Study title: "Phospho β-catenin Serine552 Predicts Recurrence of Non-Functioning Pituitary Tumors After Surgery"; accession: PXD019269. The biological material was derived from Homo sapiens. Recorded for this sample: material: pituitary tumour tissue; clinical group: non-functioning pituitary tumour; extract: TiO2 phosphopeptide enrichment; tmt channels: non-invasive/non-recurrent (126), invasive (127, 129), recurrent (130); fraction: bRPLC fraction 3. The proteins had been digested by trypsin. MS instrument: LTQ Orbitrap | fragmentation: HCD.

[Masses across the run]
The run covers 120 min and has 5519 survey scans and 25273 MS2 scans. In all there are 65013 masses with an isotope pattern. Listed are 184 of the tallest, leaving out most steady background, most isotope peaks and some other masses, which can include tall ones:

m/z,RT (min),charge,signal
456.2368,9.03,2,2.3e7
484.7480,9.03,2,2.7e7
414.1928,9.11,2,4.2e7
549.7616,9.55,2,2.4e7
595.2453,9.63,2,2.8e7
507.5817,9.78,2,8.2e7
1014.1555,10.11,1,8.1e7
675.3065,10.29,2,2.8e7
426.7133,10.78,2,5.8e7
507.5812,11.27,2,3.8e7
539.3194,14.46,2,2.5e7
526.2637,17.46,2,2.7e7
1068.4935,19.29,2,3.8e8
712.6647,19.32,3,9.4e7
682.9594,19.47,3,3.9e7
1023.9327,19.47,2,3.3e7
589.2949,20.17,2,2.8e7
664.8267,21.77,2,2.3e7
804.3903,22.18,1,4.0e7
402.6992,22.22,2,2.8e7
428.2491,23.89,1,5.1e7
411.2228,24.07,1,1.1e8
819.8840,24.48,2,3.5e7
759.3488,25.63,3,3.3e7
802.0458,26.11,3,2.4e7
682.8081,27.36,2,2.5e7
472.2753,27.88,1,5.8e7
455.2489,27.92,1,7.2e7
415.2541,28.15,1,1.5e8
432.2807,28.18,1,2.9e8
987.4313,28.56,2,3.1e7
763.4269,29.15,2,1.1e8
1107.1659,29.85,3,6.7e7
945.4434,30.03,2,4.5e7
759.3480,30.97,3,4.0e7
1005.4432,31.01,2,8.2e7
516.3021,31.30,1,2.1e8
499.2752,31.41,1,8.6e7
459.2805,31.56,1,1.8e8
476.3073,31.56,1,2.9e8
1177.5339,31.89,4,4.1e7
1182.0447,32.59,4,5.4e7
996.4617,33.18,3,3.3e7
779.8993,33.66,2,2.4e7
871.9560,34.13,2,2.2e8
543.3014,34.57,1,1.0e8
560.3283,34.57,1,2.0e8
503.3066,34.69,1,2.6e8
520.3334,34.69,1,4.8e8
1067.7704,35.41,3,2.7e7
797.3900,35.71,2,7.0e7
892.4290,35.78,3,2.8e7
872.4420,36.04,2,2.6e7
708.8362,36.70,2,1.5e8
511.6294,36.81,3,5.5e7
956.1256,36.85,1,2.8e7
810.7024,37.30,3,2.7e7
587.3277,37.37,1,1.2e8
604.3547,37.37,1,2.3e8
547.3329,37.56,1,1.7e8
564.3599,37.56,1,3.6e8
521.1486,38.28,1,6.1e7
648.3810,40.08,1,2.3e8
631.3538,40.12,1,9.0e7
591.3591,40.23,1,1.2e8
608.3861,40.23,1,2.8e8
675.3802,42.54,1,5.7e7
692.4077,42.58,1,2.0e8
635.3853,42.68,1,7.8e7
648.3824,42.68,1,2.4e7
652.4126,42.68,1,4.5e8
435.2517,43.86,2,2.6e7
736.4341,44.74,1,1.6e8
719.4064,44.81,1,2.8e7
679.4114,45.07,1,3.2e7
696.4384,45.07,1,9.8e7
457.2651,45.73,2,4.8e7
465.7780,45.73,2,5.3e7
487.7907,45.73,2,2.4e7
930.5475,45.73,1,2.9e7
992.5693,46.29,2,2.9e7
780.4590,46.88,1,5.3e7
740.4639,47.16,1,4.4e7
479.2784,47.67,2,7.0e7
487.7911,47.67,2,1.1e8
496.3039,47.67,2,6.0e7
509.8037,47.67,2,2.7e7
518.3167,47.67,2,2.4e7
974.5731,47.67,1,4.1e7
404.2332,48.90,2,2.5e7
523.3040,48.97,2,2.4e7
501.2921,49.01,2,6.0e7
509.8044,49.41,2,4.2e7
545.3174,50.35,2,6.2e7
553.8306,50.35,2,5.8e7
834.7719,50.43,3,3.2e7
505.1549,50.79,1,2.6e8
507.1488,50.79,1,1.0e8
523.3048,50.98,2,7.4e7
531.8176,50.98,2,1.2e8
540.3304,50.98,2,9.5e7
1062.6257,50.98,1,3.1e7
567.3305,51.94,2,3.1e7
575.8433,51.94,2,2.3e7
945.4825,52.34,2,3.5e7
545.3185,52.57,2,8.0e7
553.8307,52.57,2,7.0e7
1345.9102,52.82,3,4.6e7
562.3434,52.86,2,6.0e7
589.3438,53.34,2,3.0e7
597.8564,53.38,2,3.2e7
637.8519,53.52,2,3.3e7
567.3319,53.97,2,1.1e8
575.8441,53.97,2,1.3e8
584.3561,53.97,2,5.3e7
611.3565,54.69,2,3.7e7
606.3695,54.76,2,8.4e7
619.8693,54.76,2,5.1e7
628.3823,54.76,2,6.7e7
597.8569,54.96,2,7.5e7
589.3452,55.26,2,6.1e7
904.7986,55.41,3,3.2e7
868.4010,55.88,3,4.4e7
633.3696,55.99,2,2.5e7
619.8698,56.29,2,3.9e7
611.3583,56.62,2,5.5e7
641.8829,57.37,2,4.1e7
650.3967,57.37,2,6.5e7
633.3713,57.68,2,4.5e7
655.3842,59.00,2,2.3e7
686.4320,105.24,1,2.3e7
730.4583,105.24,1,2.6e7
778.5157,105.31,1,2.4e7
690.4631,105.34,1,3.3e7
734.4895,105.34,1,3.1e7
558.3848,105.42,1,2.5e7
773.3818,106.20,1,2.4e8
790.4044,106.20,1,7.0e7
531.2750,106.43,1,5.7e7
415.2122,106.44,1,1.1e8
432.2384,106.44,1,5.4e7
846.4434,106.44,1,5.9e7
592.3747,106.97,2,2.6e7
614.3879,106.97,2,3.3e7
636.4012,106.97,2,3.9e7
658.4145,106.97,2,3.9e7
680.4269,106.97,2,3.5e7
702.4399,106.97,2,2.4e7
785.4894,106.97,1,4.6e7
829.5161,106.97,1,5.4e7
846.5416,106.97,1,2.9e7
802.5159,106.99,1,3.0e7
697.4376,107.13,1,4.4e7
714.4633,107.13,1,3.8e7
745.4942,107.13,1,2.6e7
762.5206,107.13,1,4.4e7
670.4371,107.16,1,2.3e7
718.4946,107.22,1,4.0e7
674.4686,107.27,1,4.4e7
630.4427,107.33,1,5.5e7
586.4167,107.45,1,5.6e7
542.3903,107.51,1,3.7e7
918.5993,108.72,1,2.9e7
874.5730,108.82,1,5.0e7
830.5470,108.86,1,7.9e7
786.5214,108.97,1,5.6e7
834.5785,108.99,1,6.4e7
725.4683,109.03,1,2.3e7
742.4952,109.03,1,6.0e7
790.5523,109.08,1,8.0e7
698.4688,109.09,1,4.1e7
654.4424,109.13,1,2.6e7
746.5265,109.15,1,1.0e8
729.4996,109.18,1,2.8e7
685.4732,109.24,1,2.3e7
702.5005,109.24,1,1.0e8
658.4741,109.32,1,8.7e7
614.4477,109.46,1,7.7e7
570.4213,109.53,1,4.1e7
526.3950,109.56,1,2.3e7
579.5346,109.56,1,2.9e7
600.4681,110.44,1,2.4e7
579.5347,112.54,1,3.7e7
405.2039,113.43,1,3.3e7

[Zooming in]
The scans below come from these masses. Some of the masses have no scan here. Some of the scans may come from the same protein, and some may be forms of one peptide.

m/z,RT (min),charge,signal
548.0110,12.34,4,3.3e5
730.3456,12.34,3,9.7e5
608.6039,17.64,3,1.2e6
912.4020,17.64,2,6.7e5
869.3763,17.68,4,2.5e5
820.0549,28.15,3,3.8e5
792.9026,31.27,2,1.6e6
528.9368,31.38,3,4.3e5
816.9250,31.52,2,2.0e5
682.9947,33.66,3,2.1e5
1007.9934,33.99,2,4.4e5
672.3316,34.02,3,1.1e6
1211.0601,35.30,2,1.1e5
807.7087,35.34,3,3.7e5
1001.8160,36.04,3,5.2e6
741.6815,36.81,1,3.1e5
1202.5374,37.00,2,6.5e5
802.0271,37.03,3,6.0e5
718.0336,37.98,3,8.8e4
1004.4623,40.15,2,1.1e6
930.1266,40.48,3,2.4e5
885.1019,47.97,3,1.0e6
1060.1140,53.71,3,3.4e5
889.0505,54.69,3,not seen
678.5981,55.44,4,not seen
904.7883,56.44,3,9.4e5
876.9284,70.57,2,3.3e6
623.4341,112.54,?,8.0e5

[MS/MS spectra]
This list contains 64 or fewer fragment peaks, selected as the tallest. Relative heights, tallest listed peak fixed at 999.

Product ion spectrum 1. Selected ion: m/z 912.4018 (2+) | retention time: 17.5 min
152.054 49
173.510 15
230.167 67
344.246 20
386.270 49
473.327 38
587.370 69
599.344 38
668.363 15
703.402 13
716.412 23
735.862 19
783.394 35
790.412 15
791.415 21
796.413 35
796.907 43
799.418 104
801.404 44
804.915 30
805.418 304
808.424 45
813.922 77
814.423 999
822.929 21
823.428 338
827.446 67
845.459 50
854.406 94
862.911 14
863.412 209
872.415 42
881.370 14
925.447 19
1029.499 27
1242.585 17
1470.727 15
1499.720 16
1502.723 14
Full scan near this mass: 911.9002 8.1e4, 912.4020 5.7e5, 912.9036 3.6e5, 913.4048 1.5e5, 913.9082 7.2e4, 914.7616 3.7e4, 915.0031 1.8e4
Fragment assignments: {"b1": 386.270, "y2": 473.327, "y4": 587.370, "b4-H3PO4": 599.344, "y5": 716.412, "y6-H2O": 827.446, "y6": 845.459, "p-H3PO4²⁺": 863.412, "b6-H3PO4": 881.370, "y8-H3PO4": 1029.499}
What it could be:
- [TMT6plex]-RGSS[Phospho]S[Phospho]DEEGGPK[TMT6plex] - low, 55%
- [TMT6plex]-RGS[Phospho]SS[Phospho]DEEGGPK[TMT6plex] - low, 40%
The site of the modification is ambiguous.
Protein: A-kinase anchor protein 12 (AKAP12, Q02952)

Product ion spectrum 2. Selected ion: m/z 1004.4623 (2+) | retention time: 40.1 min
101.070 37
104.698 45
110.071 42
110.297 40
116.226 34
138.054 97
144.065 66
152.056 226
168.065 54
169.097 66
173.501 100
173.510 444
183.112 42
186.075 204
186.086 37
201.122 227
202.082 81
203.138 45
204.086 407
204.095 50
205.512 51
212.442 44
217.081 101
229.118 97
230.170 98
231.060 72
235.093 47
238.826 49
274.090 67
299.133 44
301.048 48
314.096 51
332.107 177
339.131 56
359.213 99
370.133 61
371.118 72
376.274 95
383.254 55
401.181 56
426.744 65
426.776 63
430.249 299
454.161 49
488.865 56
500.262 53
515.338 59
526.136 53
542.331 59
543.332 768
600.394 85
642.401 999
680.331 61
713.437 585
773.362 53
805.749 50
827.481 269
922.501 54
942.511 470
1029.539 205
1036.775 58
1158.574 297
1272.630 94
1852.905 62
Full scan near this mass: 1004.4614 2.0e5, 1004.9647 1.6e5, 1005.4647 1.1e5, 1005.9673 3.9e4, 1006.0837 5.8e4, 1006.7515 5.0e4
Fragment assignments: {"internal AN": 186.086, "internal DL-CO": 201.122, "internal NS": 202.082, "y2-H2O": 217.081, "internal DL": 229.118, "intact tag": 230.170, "internal DD": 231.060, "y2": 235.093, "y3-H2O": 332.107, "b1": 359.213, "b2": 430.249, "a3": 515.338, "b3": 543.332, "b4": 642.401, "b5": 713.437, "b6": 827.481, "b7": 942.511, "b8": 1029.539, "b9": 1158.574, "b10": 1272.630}
What it could be:
- [TMT6plex]-EALVANDSENSADLDDT - very high, 99%
Protein: Serine/threonine-protein phosphatase 2A regulatory subunit B'' subunit gamma (PPP2R3C, Q969Q6)

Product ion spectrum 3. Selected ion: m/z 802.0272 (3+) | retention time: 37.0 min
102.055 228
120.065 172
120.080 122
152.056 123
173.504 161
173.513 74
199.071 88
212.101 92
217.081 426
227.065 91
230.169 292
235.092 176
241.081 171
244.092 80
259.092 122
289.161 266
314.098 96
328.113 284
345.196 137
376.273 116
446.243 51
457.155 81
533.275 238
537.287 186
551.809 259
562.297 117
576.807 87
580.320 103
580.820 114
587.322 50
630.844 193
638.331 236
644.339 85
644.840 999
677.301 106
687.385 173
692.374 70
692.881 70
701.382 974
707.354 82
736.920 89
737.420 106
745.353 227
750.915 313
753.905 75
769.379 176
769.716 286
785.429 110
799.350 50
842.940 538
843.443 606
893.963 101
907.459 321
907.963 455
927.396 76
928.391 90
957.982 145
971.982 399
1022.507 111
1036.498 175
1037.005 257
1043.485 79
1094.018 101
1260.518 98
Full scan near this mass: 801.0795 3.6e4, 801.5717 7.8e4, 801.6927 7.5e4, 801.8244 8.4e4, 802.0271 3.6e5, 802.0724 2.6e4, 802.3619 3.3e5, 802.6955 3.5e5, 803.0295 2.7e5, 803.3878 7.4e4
Fragment assignments: {"y1-H2O": 102.055, "y1": 120.065, "y2-H2O": 217.081, "intact tag": 230.169, "y2": 235.092, "internal EE-H2O": 241.081, "internal EE": 259.092, "b1": 345.196, "b2": 446.243, "b3": 533.275, "b6²⁺": 551.809, "b7²⁺": 580.320, "b7²⁺ iso1": 580.820, "b8²⁺": 644.840, "b9-H2O²⁺": 692.374, "b9-H2O²⁺ iso1": 692.881, "b9²⁺": 701.382, "b5": 745.353, "b10²⁺": 750.915, "b11-H3PO4²⁺": 785.429, "b12-H3PO4²⁺": 842.940, "b12-H3PO4²⁺ iso1": 843.443, "b13-H3PO4²⁺": 907.459, "b13-H3PO4²⁺ iso1": 907.963, "y14-H2O²⁺": 927.396, "b14-H3PO4²⁺": 971.982, "b15-H3PO4²⁺": 1036.498, "b15-H3PO4²⁺ iso1": 1037.005, "b16-H3PO4²⁺": 1094.018}
What it could be:
- [TMT6plex]-DTSPDK[TMT6plex]GELVS[Phospho]DEEEDT - very high, 99%
Protein: TBC1 domain family member 2B (TBC1D2B, Q9UPU7)

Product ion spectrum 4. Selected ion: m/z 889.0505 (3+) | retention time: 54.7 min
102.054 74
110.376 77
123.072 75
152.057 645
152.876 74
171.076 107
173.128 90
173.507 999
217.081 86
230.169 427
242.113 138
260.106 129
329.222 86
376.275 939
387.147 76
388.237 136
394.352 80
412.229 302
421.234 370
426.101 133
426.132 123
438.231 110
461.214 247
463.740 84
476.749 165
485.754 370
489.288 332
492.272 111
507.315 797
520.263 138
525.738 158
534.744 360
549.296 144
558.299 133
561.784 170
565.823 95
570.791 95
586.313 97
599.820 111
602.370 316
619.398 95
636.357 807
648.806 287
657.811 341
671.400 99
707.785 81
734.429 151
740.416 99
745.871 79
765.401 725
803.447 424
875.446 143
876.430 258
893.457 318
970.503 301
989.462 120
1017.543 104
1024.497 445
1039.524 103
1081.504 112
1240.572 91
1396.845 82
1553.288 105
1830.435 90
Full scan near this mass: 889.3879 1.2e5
Fragment assignments: {"E immonium": 102.054, "intact tag": 230.169, "y1": 376.275, "internal QEE": 387.147, "b2": 388.237, "y5-H2O²⁺": 438.231, "b3": 489.288, "y2": 507.315, "b4": 602.370, "y3": 636.357, "y4": 765.401, "y5-H2O": 875.446, "y5-NH3": 876.430, "y5": 893.457, "y6": 1024.497, "y8": 1240.572}
What it could be:
- [TMT6plex]-SATLS[Phospho]S[Phospho]TESTASEMQEEMK[TMT6plex] - low, 40%
- [TMT6plex]-SATLS[Phospho]ST[Phospho]ESTASEMQEEMK[TMT6plex] - very low, 30%
- [TMT6plex]-SATLSS[Phospho]T[Phospho]ESTASEMQEEMK[TMT6plex] - very low, 15%
- something else - very low, 15%
The site of the modification is ambiguous.
Protein: A-kinase anchor protein 12 (AKAP12, Q02952)

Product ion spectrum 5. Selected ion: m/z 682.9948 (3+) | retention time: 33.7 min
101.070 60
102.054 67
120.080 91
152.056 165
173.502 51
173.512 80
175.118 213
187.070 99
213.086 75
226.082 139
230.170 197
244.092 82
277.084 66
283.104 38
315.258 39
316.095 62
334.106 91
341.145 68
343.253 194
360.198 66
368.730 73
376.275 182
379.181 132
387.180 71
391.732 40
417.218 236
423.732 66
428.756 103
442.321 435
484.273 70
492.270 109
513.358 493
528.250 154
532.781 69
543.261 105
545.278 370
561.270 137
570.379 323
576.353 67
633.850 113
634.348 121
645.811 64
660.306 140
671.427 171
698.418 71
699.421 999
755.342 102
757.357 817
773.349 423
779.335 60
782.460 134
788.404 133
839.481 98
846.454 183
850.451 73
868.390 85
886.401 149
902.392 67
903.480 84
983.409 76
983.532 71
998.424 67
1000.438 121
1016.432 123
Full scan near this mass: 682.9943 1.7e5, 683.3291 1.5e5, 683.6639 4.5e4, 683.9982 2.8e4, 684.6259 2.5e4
Fragment assignments: {"Q immonium": 101.070, "E immonium": 102.054, "y1": 175.118, "internal GE": 187.070, "internal NE-H2O": 226.082, "intact tag": 230.170, "internal NE": 244.092, "internal EM[Oxidation]": 277.084, "a1": 315.258, "internal GEM[Oxidation]-H2O": 316.095, "internal GEM[Oxidation]": 334.106, "b1": 343.253, "y3": 360.198, "y7²⁺": 387.180, "y4": 417.218, "b2": 442.321, "b3": 513.358, "y5-NH3": 528.250, "y5": 545.278, "b4": 570.379, "y6": 660.306, "a5": 671.427, "b5": 699.421, "y7-H2O": 755.342, "y7": 773.349, "b6-CH4SO": 782.460, "b7-CH4SO": 839.481, "b6": 846.454, "y8": 902.392, "b7": 903.480, "y9-H2O": 998.424, "y9": 1016.432}
What it could be:
- [TMT6plex]-LVAGEM[Oxidation]GQNEP[Oxidation]DQGGQR - low, 45%
- something else - low, 55%
Protein: 3-hydroxyacyl-CoA dehydrogenase type-2 (HSD17B10, Q99714), if the peptide is right

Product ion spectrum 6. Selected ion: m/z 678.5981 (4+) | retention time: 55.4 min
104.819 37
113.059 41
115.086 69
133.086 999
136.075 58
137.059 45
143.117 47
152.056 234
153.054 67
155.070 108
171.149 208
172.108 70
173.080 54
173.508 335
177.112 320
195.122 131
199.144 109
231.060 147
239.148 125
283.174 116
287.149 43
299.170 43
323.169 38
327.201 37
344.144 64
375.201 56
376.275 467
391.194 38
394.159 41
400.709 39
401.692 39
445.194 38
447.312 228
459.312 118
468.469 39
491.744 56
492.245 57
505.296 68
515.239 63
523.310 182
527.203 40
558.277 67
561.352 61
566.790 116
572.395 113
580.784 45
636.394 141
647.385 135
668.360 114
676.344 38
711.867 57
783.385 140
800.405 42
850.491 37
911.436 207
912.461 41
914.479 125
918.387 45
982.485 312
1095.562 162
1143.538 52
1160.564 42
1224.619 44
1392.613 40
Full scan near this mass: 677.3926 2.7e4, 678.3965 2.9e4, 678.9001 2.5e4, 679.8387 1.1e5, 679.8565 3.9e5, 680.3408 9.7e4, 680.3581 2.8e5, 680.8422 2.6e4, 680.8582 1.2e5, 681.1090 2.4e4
Fragment assignments: {"Y immonium": 136.075, "internal QAV": 299.170, "y1": 376.275, "y2": 447.312, "b2": 505.296, "y3": 561.352, "b3": 668.360, "b4": 783.385, "b5": 911.436, "b6": 982.485, "b7": 1095.562}
What it could be:
- [TMT6plex]-QFYDQALQQAVVDDDANNAK[TMT6plex] - high, 90%
Protein: CD81 antigen (CD81, P60033)

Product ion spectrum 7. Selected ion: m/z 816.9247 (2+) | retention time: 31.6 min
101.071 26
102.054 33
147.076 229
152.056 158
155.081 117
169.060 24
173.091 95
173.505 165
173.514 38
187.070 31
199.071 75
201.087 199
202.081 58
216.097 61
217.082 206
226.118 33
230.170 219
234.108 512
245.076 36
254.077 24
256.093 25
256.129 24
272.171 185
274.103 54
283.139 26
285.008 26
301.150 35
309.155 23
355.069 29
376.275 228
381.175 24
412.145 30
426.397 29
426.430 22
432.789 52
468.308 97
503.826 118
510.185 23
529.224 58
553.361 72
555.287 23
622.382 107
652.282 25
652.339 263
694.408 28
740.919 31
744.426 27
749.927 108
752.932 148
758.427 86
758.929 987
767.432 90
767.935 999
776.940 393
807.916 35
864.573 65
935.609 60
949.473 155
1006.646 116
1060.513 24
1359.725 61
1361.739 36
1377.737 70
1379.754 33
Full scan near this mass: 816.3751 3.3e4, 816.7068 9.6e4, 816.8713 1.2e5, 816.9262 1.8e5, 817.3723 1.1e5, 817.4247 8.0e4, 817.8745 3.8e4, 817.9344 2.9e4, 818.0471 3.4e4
Fragment assignments: {"a1": 102.054, "b2-H2O": 169.060, "b2": 187.070, "intact tag": 230.170, "b3-H2O": 256.093, "b3": 274.103, "y1": 376.275, "y5²⁺": 503.826, "b6-H3PO4": 529.224, "y6²⁺": 553.361, "p-H3PO4²⁺": 767.935, "p-H2O²⁺": 807.916, "y3": 864.573, "y4": 935.609, "y5": 1006.646}
What it could be:
- [Acetyl]-SGSSS[Phospho]VAAMK[TMT6plex]K[TMT6plex] - moderate, 70%
- [Acetyl]-SGSS[Phospho]SVAAMK[TMT6plex]K[TMT6plex] - very low, 30%
The site of the modification is ambiguous.
Protein: Guanine nucleotide-binding protein G(I)/G(S)/G(O) subunit gamma-5 (GNG5, P63218)

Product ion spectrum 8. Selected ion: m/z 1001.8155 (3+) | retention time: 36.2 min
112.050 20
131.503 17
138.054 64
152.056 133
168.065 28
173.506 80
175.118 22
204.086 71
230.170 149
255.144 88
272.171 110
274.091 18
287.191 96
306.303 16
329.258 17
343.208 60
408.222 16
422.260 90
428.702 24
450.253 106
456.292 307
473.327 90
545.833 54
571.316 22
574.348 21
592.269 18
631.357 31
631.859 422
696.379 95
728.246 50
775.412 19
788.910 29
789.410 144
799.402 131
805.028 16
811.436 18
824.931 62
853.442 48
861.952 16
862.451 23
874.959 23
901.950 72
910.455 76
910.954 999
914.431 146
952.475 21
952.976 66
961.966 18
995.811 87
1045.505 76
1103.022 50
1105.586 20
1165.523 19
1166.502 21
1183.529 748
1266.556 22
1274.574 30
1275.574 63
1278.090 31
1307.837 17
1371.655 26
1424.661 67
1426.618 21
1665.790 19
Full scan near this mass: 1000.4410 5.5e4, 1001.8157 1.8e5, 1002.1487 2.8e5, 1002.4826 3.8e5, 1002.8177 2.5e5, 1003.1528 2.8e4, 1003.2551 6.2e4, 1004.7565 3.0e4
Fragment assignments: {"y1": 175.118, "intact tag": 230.170, "y2-NH3": 255.144, "y2": 272.171, "b1": 287.191, "y3": 343.208, "a2": 422.260, "b2": 450.253, "y4": 456.292, "b6²⁺": 545.833, "y5": 571.316, "b7²⁺": 574.348, "y11²⁺": 592.269, "b8²⁺": 631.859, "b9²⁺": 696.379, "b11²⁺": 789.410, "y7": 799.402, "b12²⁺": 824.931, "b13²⁺": 853.442, "b14-H2O²⁺": 901.950, "b14²⁺": 910.954, "y8": 914.431, "p-H2O³⁺": 995.811, "b17²⁺": 1045.505, "b18²⁺": 1103.022, "y11-H2O": 1165.523, "y11-NH3": 1166.502, "y11": 1183.529, "b21²⁺": 1274.574, "y14": 1426.618}
What it could be:
- [TMT6plex]-GYP[Oxidation]GLK[TMT6plex]GDEGEAGDPGDDNNDIAPR - moderate, 70%
- something else - very low, 30%
Protein: Collagen alpha-1(VI) chain (COL6A1, P12109), if the peptide is right

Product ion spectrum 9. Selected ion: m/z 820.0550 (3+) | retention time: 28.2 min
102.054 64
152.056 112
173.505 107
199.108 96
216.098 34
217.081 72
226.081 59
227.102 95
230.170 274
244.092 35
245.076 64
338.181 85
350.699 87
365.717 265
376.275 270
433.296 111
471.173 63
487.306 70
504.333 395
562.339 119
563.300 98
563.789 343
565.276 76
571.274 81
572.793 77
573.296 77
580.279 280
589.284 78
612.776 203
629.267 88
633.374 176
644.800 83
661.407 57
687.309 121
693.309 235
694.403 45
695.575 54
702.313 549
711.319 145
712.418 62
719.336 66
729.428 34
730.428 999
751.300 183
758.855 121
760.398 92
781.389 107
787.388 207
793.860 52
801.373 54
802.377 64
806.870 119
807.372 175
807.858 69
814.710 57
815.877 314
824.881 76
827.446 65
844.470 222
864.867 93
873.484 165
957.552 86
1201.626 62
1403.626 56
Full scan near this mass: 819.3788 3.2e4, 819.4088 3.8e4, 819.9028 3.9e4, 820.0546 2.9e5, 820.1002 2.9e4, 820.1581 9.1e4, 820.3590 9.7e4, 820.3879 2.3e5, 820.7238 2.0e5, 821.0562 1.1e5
Fragment assignments: {"E immonium": 102.054, "internal PE-CO": 199.108, "internal TN": 216.098, "internal ED-CO": 217.081, "internal NE-H2O": 226.081, "internal PE": 227.102, "intact tag": 230.170, "internal NE": 244.092, "internal ED": 245.076, "b5-H3PO4²⁺": 350.699, "y4²⁺": 365.717, "y1": 376.275, "y2-NH3": 487.306, "y2": 504.333, "b9-H3PO4²⁺": 580.279, "b9²⁺": 629.267, "y3": 633.374, "b10-H3PO4²⁺": 644.800, "b11-H3PO4²⁺": 702.313, "y4-H2O": 712.418, "y4": 730.428, "b11²⁺": 751.300, "b12-H3PO4²⁺": 758.855, "p-H3PO4³⁺": 787.388, "b13-H3PO4²⁺": 815.877, "y5-NH3": 827.446, "y5": 844.470, "b13²⁺": 864.867, "y6": 957.552, "y8": 1201.626, "b11-H3PO4": 1403.626}
What it could be:
- [TMT6plex]-GRTSS[Phospho]TNEDEDLNPEQK[TMT6plex] - low, 55%
- [TMT6plex]-GRTS[Phospho]STNEDEDLNPEQK[TMT6plex] - very low, 30%
- [TMT6plex]-GRT[Phospho]SSTNEDEDLNPEQK[TMT6plex] - very low, 10%
The site of the modification is ambiguous.
Protein: Transcription factor 12 (TCF12, Q99081)

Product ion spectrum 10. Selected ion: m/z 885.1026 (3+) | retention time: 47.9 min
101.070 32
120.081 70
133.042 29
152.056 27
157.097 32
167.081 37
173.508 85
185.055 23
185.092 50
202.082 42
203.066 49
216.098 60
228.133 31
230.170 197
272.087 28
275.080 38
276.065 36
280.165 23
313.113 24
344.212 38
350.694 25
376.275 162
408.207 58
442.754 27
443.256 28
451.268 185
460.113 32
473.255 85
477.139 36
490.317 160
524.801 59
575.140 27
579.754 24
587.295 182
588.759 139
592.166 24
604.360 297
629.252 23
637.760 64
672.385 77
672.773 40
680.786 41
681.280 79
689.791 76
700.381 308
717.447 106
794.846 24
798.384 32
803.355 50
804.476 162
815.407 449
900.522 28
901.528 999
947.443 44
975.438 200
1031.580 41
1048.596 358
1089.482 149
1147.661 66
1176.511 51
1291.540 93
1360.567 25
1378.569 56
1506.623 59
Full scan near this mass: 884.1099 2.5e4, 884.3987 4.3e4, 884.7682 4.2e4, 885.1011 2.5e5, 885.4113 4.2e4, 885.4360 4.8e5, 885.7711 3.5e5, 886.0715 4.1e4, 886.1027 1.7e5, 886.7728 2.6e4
Fragment assignments: {"Q immonium": 101.070, "F immonium": 120.081, "C(cam) immonium": 133.042, "internal PS-CO": 157.097, "internal PS-H2O": 167.081, "internal SD-H2O": 185.055, "internal PS": 185.092, "internal NS": 202.082, "internal SD": 203.066, "internal SQ": 216.098, "internal NL": 228.133, "intact tag": 230.170, "internal C[Carbamidomethyl]N": 275.080, "internal DC[Carbamidomethyl]": 276.065, "b1": 344.212, "y1": 376.275, "y6-NH3²⁺": 442.754, "y6-NH3²⁺ iso1": 443.256, "y6²⁺": 451.268, "b2": 473.255, "internal DC[Carbamidomethyl]NS": 477.139, "y2": 490.317, "y7²⁺": 524.801, "b3": 587.295, "y3": 604.360, "a4": 672.385, "b4": 700.381, "y4": 717.447, "b5-NH3": 798.384, "y5": 804.476, "b5": 815.407, "y6": 901.528, "a6": 947.443, "b6": 975.438, "y7": 1048.596, "b7": 1089.482, "y8": 1147.661, "b8": 1176.511, "b9": 1291.540, "b10-H2O": 1360.567, "b10": 1378.569, "b11": 1506.623}
What it could be:
- [TMT6plex]-NENLDC[Carbamidomethyl]NSDSQVFPSLNNK[TMT6plex] - very high, 99%
Protein: Transmembrane protein 87B (TMEM87B, Q96K49)

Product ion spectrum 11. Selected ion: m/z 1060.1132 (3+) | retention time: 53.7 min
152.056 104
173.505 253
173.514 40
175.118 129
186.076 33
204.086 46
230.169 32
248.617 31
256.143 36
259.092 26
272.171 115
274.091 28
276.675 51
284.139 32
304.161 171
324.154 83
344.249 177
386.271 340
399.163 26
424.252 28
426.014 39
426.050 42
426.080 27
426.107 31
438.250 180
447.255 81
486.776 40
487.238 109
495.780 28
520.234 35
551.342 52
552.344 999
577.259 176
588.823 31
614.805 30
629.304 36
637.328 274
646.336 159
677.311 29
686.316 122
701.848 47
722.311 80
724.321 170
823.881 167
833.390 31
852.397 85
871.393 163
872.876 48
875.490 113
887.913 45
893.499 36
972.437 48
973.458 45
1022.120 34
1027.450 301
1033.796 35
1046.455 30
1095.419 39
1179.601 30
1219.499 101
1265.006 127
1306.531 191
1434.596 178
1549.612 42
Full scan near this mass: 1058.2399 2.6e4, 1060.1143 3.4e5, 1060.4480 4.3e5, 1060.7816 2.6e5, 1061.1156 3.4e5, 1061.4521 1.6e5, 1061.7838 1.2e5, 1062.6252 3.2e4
Fragment assignments: {"y1": 175.118, "intact tag": 230.169, "internal PW-CO": 256.143, "internal EE": 259.092, "b3-H3PO4²⁺": 276.675, "internal PW": 284.139, "y2": 304.161, "internal PPE": 324.154, "b1": 386.271, "internal PWD": 399.163, "b6-H3PO4²⁺": 438.250, "b7-H3PO4²⁺": 486.776, "b6²⁺": 487.238, "y4": 520.234, "b3-H3PO4": 552.344, "y5": 577.259, "b9-H3PO4²⁺": 637.328, "b9-H2O²⁺": 677.311, "b9²⁺": 686.316, "b10-H3PO4²⁺": 701.848, "internal PPEPWD": 722.311, "y6": 724.321, "b12-H3PO4²⁺": 823.881, "b13-H3PO4²⁺": 852.397, "y7": 871.393, "b12²⁺": 872.876, "b6-H3PO4": 875.490, "b14-H3PO4²⁺": 887.913, "y8": 972.437, "b6": 973.458, "p-H3PO4³⁺": 1027.450, "y10": 1219.499, "y22²⁺": 1265.006, "y11": 1306.531, "y13": 1434.596, "y14": 1549.612}
What it could be:
- [TMT6plex]-RPS[Phospho]PPEPWDEEDGASC[Carbamidomethyl]STFFGSEER - very high, 99%
Protein: PHD and RING finger domain-containing protein 1 (PHRF1, Q9P1Y6)

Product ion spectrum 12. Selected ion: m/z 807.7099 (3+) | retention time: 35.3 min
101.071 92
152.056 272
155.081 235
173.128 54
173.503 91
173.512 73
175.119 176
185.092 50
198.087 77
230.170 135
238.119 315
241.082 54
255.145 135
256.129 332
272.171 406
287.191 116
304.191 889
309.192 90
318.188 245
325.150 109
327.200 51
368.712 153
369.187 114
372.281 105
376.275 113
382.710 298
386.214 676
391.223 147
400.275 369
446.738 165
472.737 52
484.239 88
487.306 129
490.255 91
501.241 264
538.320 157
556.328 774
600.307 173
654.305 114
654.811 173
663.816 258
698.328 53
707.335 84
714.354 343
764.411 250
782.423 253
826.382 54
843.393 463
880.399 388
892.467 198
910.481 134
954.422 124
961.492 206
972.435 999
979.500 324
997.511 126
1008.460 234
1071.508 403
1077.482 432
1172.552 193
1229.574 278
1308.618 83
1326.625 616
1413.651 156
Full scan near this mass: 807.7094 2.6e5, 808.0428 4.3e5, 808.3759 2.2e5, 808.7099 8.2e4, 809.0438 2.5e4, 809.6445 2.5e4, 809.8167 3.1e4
Fragment assignments: {"Q immonium": 101.071, "internal PG": 155.081, "y1": 175.119, "internal SP": 185.092, "intact tag": 230.170, "internal PGT-H2O": 238.119, "y2-NH3": 255.145, "internal PGT": 256.129, "y2": 272.171, "b1": 287.191, "y3-NH3": 369.187, "a2": 372.281, "y3": 386.214, "b2": 400.275, "internal PGTVE": 484.239, "b3": 487.306, "y4": 501.241, "b4-H3PO4": 556.328, "y5": 600.307, "b4": 654.305, "y12-H2O²⁺": 654.811, "y12²⁺": 663.816, "y13-H2O²⁺": 698.328, "y13²⁺": 707.335, "y6": 714.354, "b6-H3PO4": 782.423, "y7": 843.393, "b6": 880.399, "b7-H3PO4": 910.481, "y8-H2O": 954.422, "y8": 972.435, "b8-H3PO4": 997.511, "b7": 1008.460, "y9": 1071.508, "b8-H2O": 1077.482, "y10": 1172.552, "y11": 1229.574, "y12-H2O": 1308.618, "y12": 1326.625, "y13": 1413.651}
What it could be:
- [TMT6plex]-GLSS[Phospho]PEQSPGTVEENVDNPR - very high, 98%
Protein: Ras-specific guanine nucleotide-releasing factor 2 (RASGRF2, O14827)

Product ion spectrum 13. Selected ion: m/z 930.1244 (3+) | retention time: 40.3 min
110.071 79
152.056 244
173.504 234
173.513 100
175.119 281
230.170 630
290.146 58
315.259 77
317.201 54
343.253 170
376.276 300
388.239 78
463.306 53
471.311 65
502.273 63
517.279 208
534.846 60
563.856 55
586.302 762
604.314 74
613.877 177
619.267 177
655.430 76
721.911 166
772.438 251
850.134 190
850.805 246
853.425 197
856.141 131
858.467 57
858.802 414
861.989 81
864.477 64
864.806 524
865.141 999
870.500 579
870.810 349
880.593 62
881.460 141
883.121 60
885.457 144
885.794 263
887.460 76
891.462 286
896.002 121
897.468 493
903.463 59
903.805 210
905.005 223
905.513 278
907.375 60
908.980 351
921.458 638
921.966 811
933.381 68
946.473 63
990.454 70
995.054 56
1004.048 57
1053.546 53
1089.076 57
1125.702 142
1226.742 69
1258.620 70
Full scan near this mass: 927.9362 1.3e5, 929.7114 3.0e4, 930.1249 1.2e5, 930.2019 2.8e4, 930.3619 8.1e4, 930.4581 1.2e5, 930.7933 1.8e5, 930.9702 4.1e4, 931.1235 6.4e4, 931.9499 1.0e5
Fragment assignments: {"intact tag": 230.170, "b1": 317.201, "y1": 376.276, "b2": 388.239, "b3": 517.279, "y5²⁺": 534.846, "b4-H3PO4": 586.302, "y7²⁺": 613.877, "y9²⁺": 721.911, "y10²⁺": 772.438, "y12-NH3²⁺": 861.989, "y12²⁺": 870.500, "y3": 880.593, "p-H3PO4³⁺": 897.468, "y13-H3PO4²⁺": 905.005, "y13-H3PO4²⁺ iso1": 905.513, "y15-H3PO4²⁺": 1004.048, "y6": 1125.702, "y7": 1226.742}
What it could be:
- [TMT6plex]-SAES[Phospho]PTS[Phospho]PVTSETGSTFK[TMT6plex]K[TMT6plex] - high, 85%
- [TMT6plex]-SAESPT[Phospho]S[Phospho]PVTSETGSTFK[TMT6plex]K[TMT6plex] - very low, 15%
The site of the modification is ambiguous.
Protein: A-kinase anchor protein 12 (AKAP12, Q02952)

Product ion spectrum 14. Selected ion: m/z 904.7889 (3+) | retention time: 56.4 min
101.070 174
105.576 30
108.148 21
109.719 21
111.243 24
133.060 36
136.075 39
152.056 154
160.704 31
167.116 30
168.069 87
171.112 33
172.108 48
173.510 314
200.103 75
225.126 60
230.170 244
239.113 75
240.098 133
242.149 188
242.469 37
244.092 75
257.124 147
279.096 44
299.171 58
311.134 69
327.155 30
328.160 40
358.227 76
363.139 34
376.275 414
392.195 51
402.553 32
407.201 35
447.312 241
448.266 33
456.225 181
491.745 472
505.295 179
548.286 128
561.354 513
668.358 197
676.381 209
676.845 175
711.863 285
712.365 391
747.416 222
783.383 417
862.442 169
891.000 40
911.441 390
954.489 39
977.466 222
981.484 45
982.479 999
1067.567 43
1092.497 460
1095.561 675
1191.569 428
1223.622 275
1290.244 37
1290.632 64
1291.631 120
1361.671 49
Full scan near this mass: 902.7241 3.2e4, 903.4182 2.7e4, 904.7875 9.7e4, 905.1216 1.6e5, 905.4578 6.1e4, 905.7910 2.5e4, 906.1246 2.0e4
Compared with scan 6, the neutral mass is about 0.98 Da heavier. The peaks in common include scan 6's b3, b4, b5, b6, b7, y1, y2 and y3.
Fragment assignments: {"Q immonium": 101.070, "Y immonium": 136.075, "internal AV": 171.112, "internal QA-CO": 172.108, "internal QA": 200.103, "intact tag": 230.170, "internal LQ": 242.149, "internal DQ": 244.092, "internal QQ": 257.124, "internal YD": 279.096, "internal QAV": 299.171, "internal QQA": 328.160, "b1": 358.227, "y1": 376.275, "y2": 447.312, "b2": 505.295, "y3": 561.354, "b3": 668.358, "y4": 676.381, "y5": 747.416, "b4": 783.383, "y6": 862.442, "b5": 911.441, "a6": 954.489, "y7": 977.466, "b6": 982.479, "a7": 1067.567, "y8": 1092.497, "b7": 1095.561, "y9": 1191.569, "b8": 1223.622, "y10": 1290.632, "y11": 1361.671}
What it could be:
- [TMT6plex]-QFYDQALQQAVVDDDAN[Deamidated]NAK[TMT6plex] - very high, 99%
Protein: CD81 antigen (CD81, P60033)

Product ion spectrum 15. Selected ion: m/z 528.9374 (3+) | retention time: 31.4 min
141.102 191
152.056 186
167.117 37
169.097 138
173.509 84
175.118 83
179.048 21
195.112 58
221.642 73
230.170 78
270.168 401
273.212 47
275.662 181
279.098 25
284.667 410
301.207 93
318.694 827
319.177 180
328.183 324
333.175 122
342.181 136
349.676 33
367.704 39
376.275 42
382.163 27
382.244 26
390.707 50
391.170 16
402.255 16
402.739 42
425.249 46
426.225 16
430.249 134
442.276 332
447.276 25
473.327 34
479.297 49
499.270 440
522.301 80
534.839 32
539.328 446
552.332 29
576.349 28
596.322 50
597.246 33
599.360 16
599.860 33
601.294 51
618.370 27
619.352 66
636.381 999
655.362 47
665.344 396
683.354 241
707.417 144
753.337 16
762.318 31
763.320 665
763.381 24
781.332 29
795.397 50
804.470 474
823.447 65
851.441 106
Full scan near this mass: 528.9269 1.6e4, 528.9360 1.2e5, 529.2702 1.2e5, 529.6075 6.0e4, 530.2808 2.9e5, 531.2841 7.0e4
Fragment assignments: {"internal PA-CO": 141.102, "internal PP-CO": 167.117, "internal PA": 169.097, "y1": 175.118, "internal PP": 195.112, "y4²⁺": 221.642, "intact tag": 230.170, "y5²⁺": 270.168, "a1": 273.212, "b1": 301.207, "y6²⁺": 318.694, "a2": 402.255, "y8²⁺": 402.739, "y4-NH3": 425.249, "b2": 430.249, "y4": 442.276, "b3-H3PO4": 499.270, "y5-NH3": 522.301, "y5": 539.328, "b4-H3PO4": 596.322, "b3": 597.246, "y6-NH3": 619.352, "y6": 636.381, "b5-H3PO4": 683.354, "y7": 707.417, "a5": 753.337, "b5-H2O": 763.320, "b5": 781.332, "y8": 804.470, "b7-H3PO4": 851.441}
What it could be:
- [TMT6plex]-AES[Phospho]PSPAPPPGLR - very high, 99%
Protein: Spindlin interactor and repressor of chromatin-binding protein (SPINDOC, Q9BUA3)

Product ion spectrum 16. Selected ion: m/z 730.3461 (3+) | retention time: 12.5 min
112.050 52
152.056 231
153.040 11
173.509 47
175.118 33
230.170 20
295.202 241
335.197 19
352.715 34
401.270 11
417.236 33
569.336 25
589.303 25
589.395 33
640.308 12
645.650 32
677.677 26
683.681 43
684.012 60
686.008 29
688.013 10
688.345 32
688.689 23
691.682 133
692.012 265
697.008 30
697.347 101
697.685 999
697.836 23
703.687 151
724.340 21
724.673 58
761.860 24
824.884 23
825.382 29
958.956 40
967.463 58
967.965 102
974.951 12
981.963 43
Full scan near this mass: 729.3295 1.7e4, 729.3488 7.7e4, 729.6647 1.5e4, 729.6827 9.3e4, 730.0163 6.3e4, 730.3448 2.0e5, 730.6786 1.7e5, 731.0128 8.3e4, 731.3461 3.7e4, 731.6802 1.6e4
Fragment assignments: {"y1": 175.118, "intact tag": 230.170, "y3²⁺": 295.202, "y4²⁺": 352.715, "y5²⁺": 417.236, "b4-H3PO4": 569.336, "y8²⁺": 589.303, "y3": 589.395, "p-H3PO4³⁺": 697.685, "p-H2O³⁺": 724.340, "p-NH3³⁺": 724.673, "y11²⁺": 761.860, "y13-H3PO4²⁺": 824.884, "y13-H3PO4²⁺ iso1": 825.382}
What it could be:
- [TMT6plex]-GRGS[Phospho]ESEQSEEDGK[TMT6plex]R - high, 85%
- [TMT6plex]-GRGSES[Phospho]EQSEEDGK[TMT6plex]R - very low, 10%
The site of the modification is ambiguous.
Protein: AP-3 complex subunit beta-2 (AP3B2, Q13367)

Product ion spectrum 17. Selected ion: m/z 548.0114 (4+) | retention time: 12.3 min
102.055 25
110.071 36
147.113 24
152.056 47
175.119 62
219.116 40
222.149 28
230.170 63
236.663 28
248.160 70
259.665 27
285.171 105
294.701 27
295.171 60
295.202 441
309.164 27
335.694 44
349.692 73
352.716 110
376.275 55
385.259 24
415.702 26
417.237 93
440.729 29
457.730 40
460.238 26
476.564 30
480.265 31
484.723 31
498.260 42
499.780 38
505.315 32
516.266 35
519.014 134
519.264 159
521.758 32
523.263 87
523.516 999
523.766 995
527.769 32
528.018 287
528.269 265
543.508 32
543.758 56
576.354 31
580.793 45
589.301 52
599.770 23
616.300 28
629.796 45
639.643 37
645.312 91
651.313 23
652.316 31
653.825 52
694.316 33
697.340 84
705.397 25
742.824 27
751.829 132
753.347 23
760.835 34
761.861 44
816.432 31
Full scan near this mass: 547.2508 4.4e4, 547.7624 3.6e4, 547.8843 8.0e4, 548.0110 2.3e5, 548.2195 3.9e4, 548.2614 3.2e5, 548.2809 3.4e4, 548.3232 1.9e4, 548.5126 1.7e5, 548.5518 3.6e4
Same neutral mass as scan 16, in a different charge state and at about the same time. Recurring here: scan 16's y1, y3²⁺, y4²⁺, y5²⁺, y8²⁺ and y11²⁺.
Fragment assignments: {"E immonium": 102.055, "y1": 175.119, "b2²⁺": 222.149, "intact tag": 230.170, "b4-H3PO4²⁺": 285.171, "y3²⁺": 295.202, "b5-H3PO4²⁺": 349.692, "y4²⁺": 352.716, "y5²⁺": 417.237, "b7-H3PO4²⁺": 457.730, "y7-H2O²⁺": 516.266, "b8-H3PO4²⁺": 521.758, "p-H3PO4⁴⁺": 523.516, "p-H3PO4⁴⁺ iso1": 523.766, "p-H2O⁴⁺": 543.508, "p-NH3⁴⁺": 543.758, "y8-NH3²⁺": 580.793, "y8²⁺": 589.301, "b10-H3PO4²⁺": 629.796, "y9-NH3²⁺": 645.312, "y9²⁺": 653.825, "b11-H3PO4²⁺": 694.316, "y10²⁺": 697.340, "b12-H3PO4²⁺": 751.829, "y11-NH3²⁺": 753.347, "y11²⁺": 761.861, "y5-NH3": 816.432}
What it could be:
- [TMT6plex]-GRGS[Phospho]ESEQSEEDGK[TMT6plex]R - very high, 99%
Protein: AP-3 complex subunit beta-2 (AP3B2, Q13367)

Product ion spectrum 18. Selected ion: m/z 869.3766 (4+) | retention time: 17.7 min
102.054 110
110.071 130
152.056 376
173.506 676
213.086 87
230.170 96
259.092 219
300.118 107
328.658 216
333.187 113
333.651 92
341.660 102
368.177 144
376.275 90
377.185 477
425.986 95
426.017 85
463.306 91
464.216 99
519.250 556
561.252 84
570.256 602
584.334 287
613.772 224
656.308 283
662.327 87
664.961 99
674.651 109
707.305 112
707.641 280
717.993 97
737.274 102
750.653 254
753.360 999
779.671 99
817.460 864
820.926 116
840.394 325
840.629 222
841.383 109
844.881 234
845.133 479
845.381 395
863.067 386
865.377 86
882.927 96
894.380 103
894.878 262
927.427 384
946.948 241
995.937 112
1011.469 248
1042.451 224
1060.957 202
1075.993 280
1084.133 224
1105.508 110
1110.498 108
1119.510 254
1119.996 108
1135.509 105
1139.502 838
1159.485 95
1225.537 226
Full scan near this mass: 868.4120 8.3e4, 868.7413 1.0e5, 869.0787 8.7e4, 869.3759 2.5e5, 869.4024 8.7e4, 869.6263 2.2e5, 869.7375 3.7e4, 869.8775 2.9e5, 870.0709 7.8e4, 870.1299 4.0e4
Fragment assignments: {"E immonium": 102.054, "H immonium": 110.071, "internal PD": 213.086, "intact tag": 230.170, "internal EE": 259.092, "internal SPD": 300.118, "y6²⁺": 328.658, "y3": 333.187, "b3²⁺": 341.660, "y7-H2O²⁺": 368.177, "y7²⁺": 377.185, "y9²⁺": 464.216, "y5": 519.250, "y11-H2O²⁺": 561.252, "y11²⁺": 570.256, "b3-H3PO4": 584.334, "y12²⁺": 613.772, "y6": 656.308, "b17³⁺": 707.305, "b17³⁺ iso1": 707.641, "y7": 753.360, "y8": 840.394, "p-H3PO4⁴⁺": 844.881, "p-H3PO4⁴⁺ iso1": 845.133, "p-H3PO4⁴⁺ iso2": 845.381, "y9": 927.427, "b16-H3PO4²⁺": 946.948, "b16²⁺": 995.937, "b17-H3PO4²⁺": 1011.469, "y10": 1042.451, "b18-H3PO4²⁺": 1075.993, "b19-H3PO4²⁺": 1119.510, "y11": 1139.502, "b19-H2O²⁺": 1159.485, "b21-H3PO4²⁺": 1225.537}
What it could be:
- [TMT6plex]-ERS[Phospho]PEGPREEEAAGGEEESPDSSPHGEASR - high, 90%
Protein: Chloride intracellular channel protein 6 (CLIC6, Q96NY7)

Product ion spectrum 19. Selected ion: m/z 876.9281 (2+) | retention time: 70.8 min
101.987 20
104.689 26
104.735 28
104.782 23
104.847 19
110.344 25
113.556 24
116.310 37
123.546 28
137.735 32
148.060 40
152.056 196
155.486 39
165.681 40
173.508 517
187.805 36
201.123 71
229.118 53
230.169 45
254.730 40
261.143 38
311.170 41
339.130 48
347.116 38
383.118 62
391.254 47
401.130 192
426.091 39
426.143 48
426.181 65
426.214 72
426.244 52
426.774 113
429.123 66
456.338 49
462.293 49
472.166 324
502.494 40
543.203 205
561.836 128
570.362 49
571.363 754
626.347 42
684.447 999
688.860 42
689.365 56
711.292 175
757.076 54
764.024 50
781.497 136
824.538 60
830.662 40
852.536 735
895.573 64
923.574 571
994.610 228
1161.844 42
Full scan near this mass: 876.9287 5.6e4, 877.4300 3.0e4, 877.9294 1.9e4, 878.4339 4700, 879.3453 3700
Fragment assignments: {"y1": 148.060, "internal LD-CO": 201.123, "internal LD": 229.118, "intact tag": 230.169, "y2": 261.143, "internal PAAA": 311.170, "b2": 456.338, "b3": 571.363, "b4": 684.447, "b5": 781.497, "a6": 824.538, "b6": 852.536, "a7": 895.573, "b7": 923.574, "b8": 994.610}
What it could be:
- [TMT6plex]-LLDLPAAASS[Phospho]EDIE - low, 60%
- [TMT6plex]-LLDLPAAAS[Phospho]SEDIE - very low, 35%
The site of the modification is ambiguous.
Protein: Galanin peptides (GAL, P22466)

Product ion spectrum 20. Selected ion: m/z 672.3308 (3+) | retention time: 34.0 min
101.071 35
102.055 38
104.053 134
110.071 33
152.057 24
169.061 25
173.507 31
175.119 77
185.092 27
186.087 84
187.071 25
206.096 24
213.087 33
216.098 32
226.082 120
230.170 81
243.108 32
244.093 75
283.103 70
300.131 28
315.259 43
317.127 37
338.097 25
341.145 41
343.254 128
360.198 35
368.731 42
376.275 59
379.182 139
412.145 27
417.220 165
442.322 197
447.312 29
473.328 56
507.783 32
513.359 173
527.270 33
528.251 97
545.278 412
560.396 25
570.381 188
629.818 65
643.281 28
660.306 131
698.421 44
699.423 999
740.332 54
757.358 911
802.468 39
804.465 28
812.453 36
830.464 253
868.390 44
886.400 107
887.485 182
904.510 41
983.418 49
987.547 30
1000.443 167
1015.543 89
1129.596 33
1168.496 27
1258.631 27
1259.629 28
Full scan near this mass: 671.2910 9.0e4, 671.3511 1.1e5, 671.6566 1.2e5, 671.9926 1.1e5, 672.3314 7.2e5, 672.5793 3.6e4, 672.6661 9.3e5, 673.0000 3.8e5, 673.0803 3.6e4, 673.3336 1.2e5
Fragment assignments: {"Q immonium": 101.071, "E immonium": 102.055, "M immonium": 104.053, "internal GE-H2O": 169.061, "y1": 175.119, "internal PD-CO": 185.092, "internal GQ": 186.087, "internal GE": 187.071, "internal PD": 213.087, "internal NE-CO": 216.098, "internal NE-H2O": 226.082, "intact tag": 230.170, "internal QN": 243.108, "internal NE": 244.093, "internal GQN": 300.131, "a1": 315.259, "internal MGQ": 317.127, "internal NEP": 341.145, "b1": 343.254, "y3": 360.198, "y7²⁺": 379.182, "y4": 417.220, "b2": 442.322, "b3": 513.359, "y5-NH3": 528.251, "y5": 545.278, "b4": 570.381, "y6-NH3": 643.281, "y6": 660.306, "b5": 699.423, "y7-NH3": 740.332, "y7": 757.358, "a6": 802.468, "b6-H2O": 812.453, "b6": 830.464, "y8-H2O": 868.390, "y8": 886.400, "b7": 887.485, "y9-NH3": 983.418, "a8": 987.547, "y9": 1000.443, "b8": 1015.543, "b9": 1129.596, "y11-NH3": 1168.496, "b10": 1258.631, "b10 iso1": 1259.629}
What it could be:
- [TMT6plex]-LVAGEMGQNEPDQGGQR - very high, 99%
Protein: 3-hydroxyacyl-CoA dehydrogenase type-2 (HSD17B10, Q99714)

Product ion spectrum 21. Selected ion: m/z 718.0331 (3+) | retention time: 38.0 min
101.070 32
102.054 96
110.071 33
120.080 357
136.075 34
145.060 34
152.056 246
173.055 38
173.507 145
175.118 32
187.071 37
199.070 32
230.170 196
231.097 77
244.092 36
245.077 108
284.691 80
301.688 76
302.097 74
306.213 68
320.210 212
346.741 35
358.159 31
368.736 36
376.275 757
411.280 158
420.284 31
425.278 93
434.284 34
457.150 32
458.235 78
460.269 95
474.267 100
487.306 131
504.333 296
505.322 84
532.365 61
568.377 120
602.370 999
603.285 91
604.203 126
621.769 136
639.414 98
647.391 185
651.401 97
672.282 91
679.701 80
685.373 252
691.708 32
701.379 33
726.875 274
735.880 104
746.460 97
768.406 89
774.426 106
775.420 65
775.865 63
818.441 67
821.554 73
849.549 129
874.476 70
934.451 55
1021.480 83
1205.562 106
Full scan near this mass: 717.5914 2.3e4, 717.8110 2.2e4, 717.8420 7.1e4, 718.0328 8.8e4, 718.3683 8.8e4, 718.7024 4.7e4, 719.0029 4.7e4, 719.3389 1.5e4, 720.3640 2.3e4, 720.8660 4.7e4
Fragment assignments: {"E immonium": 102.054, "internal GD-CO": 145.060, "internal GD": 173.055, "intact tag": 230.170, "b3-H3PO4²⁺": 284.691, "y3²⁺": 301.688, "b4-H3PO4²⁺": 320.210, "b5-H3PO4²⁺": 368.736, "y1": 376.275, "b6-H3PO4²⁺": 425.278, "b6²⁺": 474.267, "y2-H2O": 487.306, "y2": 505.322, "b3-H3PO4": 568.377, "y3": 602.370, "y9²⁺": 603.285, "internal PSSC[Carbamidomethyl]GD": 604.203, "b4-H3PO4": 639.414, "p-H3PO4³⁺": 685.373, "b12-H3PO4²⁺": 726.875, "b12²⁺": 775.865, "b6-H3PO4": 849.549, "y6": 934.451, "y7": 1021.480, "y9": 1205.562}
What it could be:
- [TMT6plex]-RLS[Phospho]APLPSSC[Carbamidomethyl]GDPEK[TMT6plex] - very high, 99%
Protein: E3 ubiquitin-protein ligase RNF31 (RNF31, Q96EP0)

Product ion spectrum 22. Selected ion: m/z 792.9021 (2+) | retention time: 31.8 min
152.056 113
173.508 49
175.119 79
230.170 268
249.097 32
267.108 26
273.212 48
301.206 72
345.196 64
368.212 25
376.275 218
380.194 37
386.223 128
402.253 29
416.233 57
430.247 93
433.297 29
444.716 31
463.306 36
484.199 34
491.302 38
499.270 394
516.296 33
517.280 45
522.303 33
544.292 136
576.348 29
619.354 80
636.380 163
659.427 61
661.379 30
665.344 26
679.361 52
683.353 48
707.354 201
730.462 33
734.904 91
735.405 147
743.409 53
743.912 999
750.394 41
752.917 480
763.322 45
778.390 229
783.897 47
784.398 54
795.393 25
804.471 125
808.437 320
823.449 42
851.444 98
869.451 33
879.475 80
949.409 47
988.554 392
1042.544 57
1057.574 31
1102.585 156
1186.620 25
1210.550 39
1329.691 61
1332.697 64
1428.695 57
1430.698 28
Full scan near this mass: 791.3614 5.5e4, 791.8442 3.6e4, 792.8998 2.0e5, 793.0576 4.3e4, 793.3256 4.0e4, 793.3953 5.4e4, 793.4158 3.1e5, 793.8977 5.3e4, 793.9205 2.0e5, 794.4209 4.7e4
Same neutral mass as scan 15, at another charge and at about the same time. Shared peaks include that scan's b1, b2, y1, y6 and y8.
Fragment assignments: {"y1": 175.119, "intact tag": 230.170, "a1": 273.212, "b1": 301.206, "a2": 402.253, "b2": 430.247, "b3-H3PO4": 499.270, "y5-NH3": 522.303, "y6-NH3": 619.354, "y6": 636.380, "b5-H3PO4": 683.353, "p-H3PO4²⁺": 743.912, "b5-H2O": 763.322, "p-H2O²⁺": 783.897, "p-H2O²⁺ iso1": 784.398, "y8": 804.471, "b7-H3PO4": 851.444, "y10": 988.554, "y11-H3PO4": 1057.574, "y12-H3PO4": 1186.620}
What it could be:
- [TMT6plex]-AES[Phospho]PSPAPPPGLR - very high, 98%
Protein: Spindlin interactor and repressor of chromatin-binding protein (SPINDOC, Q9BUA3)

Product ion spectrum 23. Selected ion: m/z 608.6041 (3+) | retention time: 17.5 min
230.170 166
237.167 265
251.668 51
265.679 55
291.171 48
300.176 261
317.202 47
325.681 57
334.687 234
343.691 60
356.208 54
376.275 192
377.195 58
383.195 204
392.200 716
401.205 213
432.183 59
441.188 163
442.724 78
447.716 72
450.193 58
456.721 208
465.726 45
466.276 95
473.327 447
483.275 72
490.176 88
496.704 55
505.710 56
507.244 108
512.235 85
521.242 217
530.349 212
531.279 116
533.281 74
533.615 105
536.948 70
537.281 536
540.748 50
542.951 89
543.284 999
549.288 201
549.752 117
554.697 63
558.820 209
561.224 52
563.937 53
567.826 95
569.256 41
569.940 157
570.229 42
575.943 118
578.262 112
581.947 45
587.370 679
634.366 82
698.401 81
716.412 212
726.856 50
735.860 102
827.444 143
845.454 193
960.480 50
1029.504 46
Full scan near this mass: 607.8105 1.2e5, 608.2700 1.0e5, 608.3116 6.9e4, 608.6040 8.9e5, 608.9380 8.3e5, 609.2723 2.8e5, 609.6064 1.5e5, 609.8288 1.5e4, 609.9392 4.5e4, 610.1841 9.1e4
Fragment assignments: {"intact tag": 230.170, "y2²⁺": 237.167, "y3²⁺": 265.679, "b4-H3PO4²⁺": 300.176, "y1": 376.275, "b6-H3PO4²⁺": 441.188, "y2": 473.327, "b6²⁺": 490.176, "b7-H3PO4²⁺": 505.710, "y3": 530.349, "b7²⁺": 554.697, "b8-H3PO4²⁺": 570.229, "p-H3PO4³⁺": 575.943, "y4": 587.370, "y5-H2O": 698.401, "y5": 716.412, "y6-H2O": 827.444, "y6": 845.454, "y7": 960.480, "y8-H3PO4": 1029.504}
What it could be:
- [TMT6plex]-RGSS[Phospho]S[Phospho]DEEGGPK[TMT6plex] - moderate, 75%
- [TMT6plex]-RGS[Phospho]SS[Phospho]DEEGGPK[TMT6plex] - very low, 20%
The site of the modification is ambiguous.
Protein: A-kinase anchor protein 12 (AKAP12, Q02952)

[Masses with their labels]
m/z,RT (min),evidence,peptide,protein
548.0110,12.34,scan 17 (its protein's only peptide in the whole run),[TMT6plex]-GRGS[Phospho]ESEQSEEDGK[TMT6plex]R,AP3B2 (rests on one peptide)
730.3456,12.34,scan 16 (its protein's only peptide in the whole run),[TMT6plex]-GRGS[Phospho]ESEQSEEDGK[TMT6plex]R (site uncertain),AP3B2 (rests on one peptide)
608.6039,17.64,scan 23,[TMT6plex]-RGSS[Phospho]S[Phospho]DEEGGPK[TMT6plex] (site uncertain),AKAP12
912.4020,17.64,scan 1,[TMT6plex]-RGSS[Phospho]S[Phospho]DEEGGPK[TMT6plex] (site uncertain),AKAP12
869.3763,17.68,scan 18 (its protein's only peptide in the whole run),[TMT6plex]-ERS[Phospho]PEGPREEEAAGGEEESPDSSPHGEASR,CLIC6 (rests on one peptide)
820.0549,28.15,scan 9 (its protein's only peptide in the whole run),[TMT6plex]-GRTSS[Phospho]TNEDEDLNPEQK[TMT6plex] (site uncertain),TCF12 (rests on one peptide)
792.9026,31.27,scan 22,[TMT6plex]-AES[Phospho]PSPAPPPGLR,SPINDOC
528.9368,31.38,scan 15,[TMT6plex]-AES[Phospho]PSPAPPPGLR,SPINDOC
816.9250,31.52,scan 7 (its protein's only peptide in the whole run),[Acetyl]-SGSSS[Phospho]VAAMK[TMT6plex]K[TMT6plex] (site uncertain),GNG5 (rests on one peptide)
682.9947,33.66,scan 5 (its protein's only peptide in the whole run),[TMT6plex]-LVAGEM[Oxidation]GQNEP[Oxidation]DQGGQR (only a guess),"HSD17B10, if the peptide is right (rests on one peptide)"
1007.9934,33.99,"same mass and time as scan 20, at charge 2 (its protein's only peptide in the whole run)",[TMT6plex]-LVAGEMGQNEPDQGGQR,HSD17B10 (rests on one peptide)
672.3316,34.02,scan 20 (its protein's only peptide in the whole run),[TMT6plex]-LVAGEMGQNEPDQGGQR,HSD17B10 (rests on one peptide)
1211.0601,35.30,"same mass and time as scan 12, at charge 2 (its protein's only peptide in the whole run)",[TMT6plex]-GLSS[Phospho]PEQSPGTVEENVDNPR,RASGRF2 (rests on one peptide)
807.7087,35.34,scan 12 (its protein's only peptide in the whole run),[TMT6plex]-GLSS[Phospho]PEQSPGTVEENVDNPR,RASGRF2 (rests on one peptide)
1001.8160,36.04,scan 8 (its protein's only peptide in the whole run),[TMT6plex]-GYP[Oxidation]GLK[TMT6plex]GDEGEAGDPGDDNNDIAPR (uncertain),"COL6A1, if the peptide is right (rests on one peptide)"
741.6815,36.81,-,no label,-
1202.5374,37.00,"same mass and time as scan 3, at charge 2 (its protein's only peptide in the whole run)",[TMT6plex]-DTSPDK[TMT6plex]GELVS[Phospho]DEEEDT,TBC1D2B (rests on one peptide)
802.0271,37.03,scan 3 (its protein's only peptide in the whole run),[TMT6plex]-DTSPDK[TMT6plex]GELVS[Phospho]DEEEDT,TBC1D2B (rests on one peptide)
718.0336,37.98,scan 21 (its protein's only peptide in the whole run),[TMT6plex]-RLS[Phospho]APLPSSC[Carbamidomethyl]GDPEK[TMT6plex],RNF31 (rests on one peptide)
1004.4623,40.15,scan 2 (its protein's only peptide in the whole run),[TMT6plex]-EALVANDSENSADLDDT,PPP2R3C (rests on one peptide)
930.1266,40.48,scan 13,[TMT6plex]-SAES[Phospho]PTS[Phospho]PVTSETGSTFK[TMT6plex]K[TMT6plex] (site uncertain),AKAP12
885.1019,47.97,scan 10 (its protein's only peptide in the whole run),[TMT6plex]-NENLDC[Carbamidomethyl]NSDSQVFPSLNNK[TMT6plex],TMEM87B (rests on one peptide)
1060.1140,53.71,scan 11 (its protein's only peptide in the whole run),[TMT6plex]-RPS[Phospho]PPEPWDEEDGASC[Carbamidomethyl]STFFGSEER,PHRF1 (rests on one peptide)
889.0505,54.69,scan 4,[TMT6plex]-SATLS[Phospho]S[Phospho]TESTASEMQEEMK[TMT6plex] (site uncertain),AKAP12
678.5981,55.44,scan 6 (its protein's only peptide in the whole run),[TMT6plex]-QFYDQALQQAVVDDDANNAK[TMT6plex],CD81 (rests on one peptide)
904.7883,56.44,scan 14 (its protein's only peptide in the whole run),[TMT6plex]-QFYDQALQQAVVDDDAN[Deamidated]NAK[TMT6plex],CD81 (rests on one peptide)
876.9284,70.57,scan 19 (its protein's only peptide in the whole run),[TMT6plex]-LLDLPAAASS[Phospho]EDIE (site uncertain),GAL (rests on one peptide)
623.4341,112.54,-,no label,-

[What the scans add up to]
- Scans 1, 4, 13 and 23: 3 peptides of A-kinase anchor protein 12 (AKAP12, Q02952). These scans cover residues 280-298, 640-658 and 694-705 of its 1782 residues.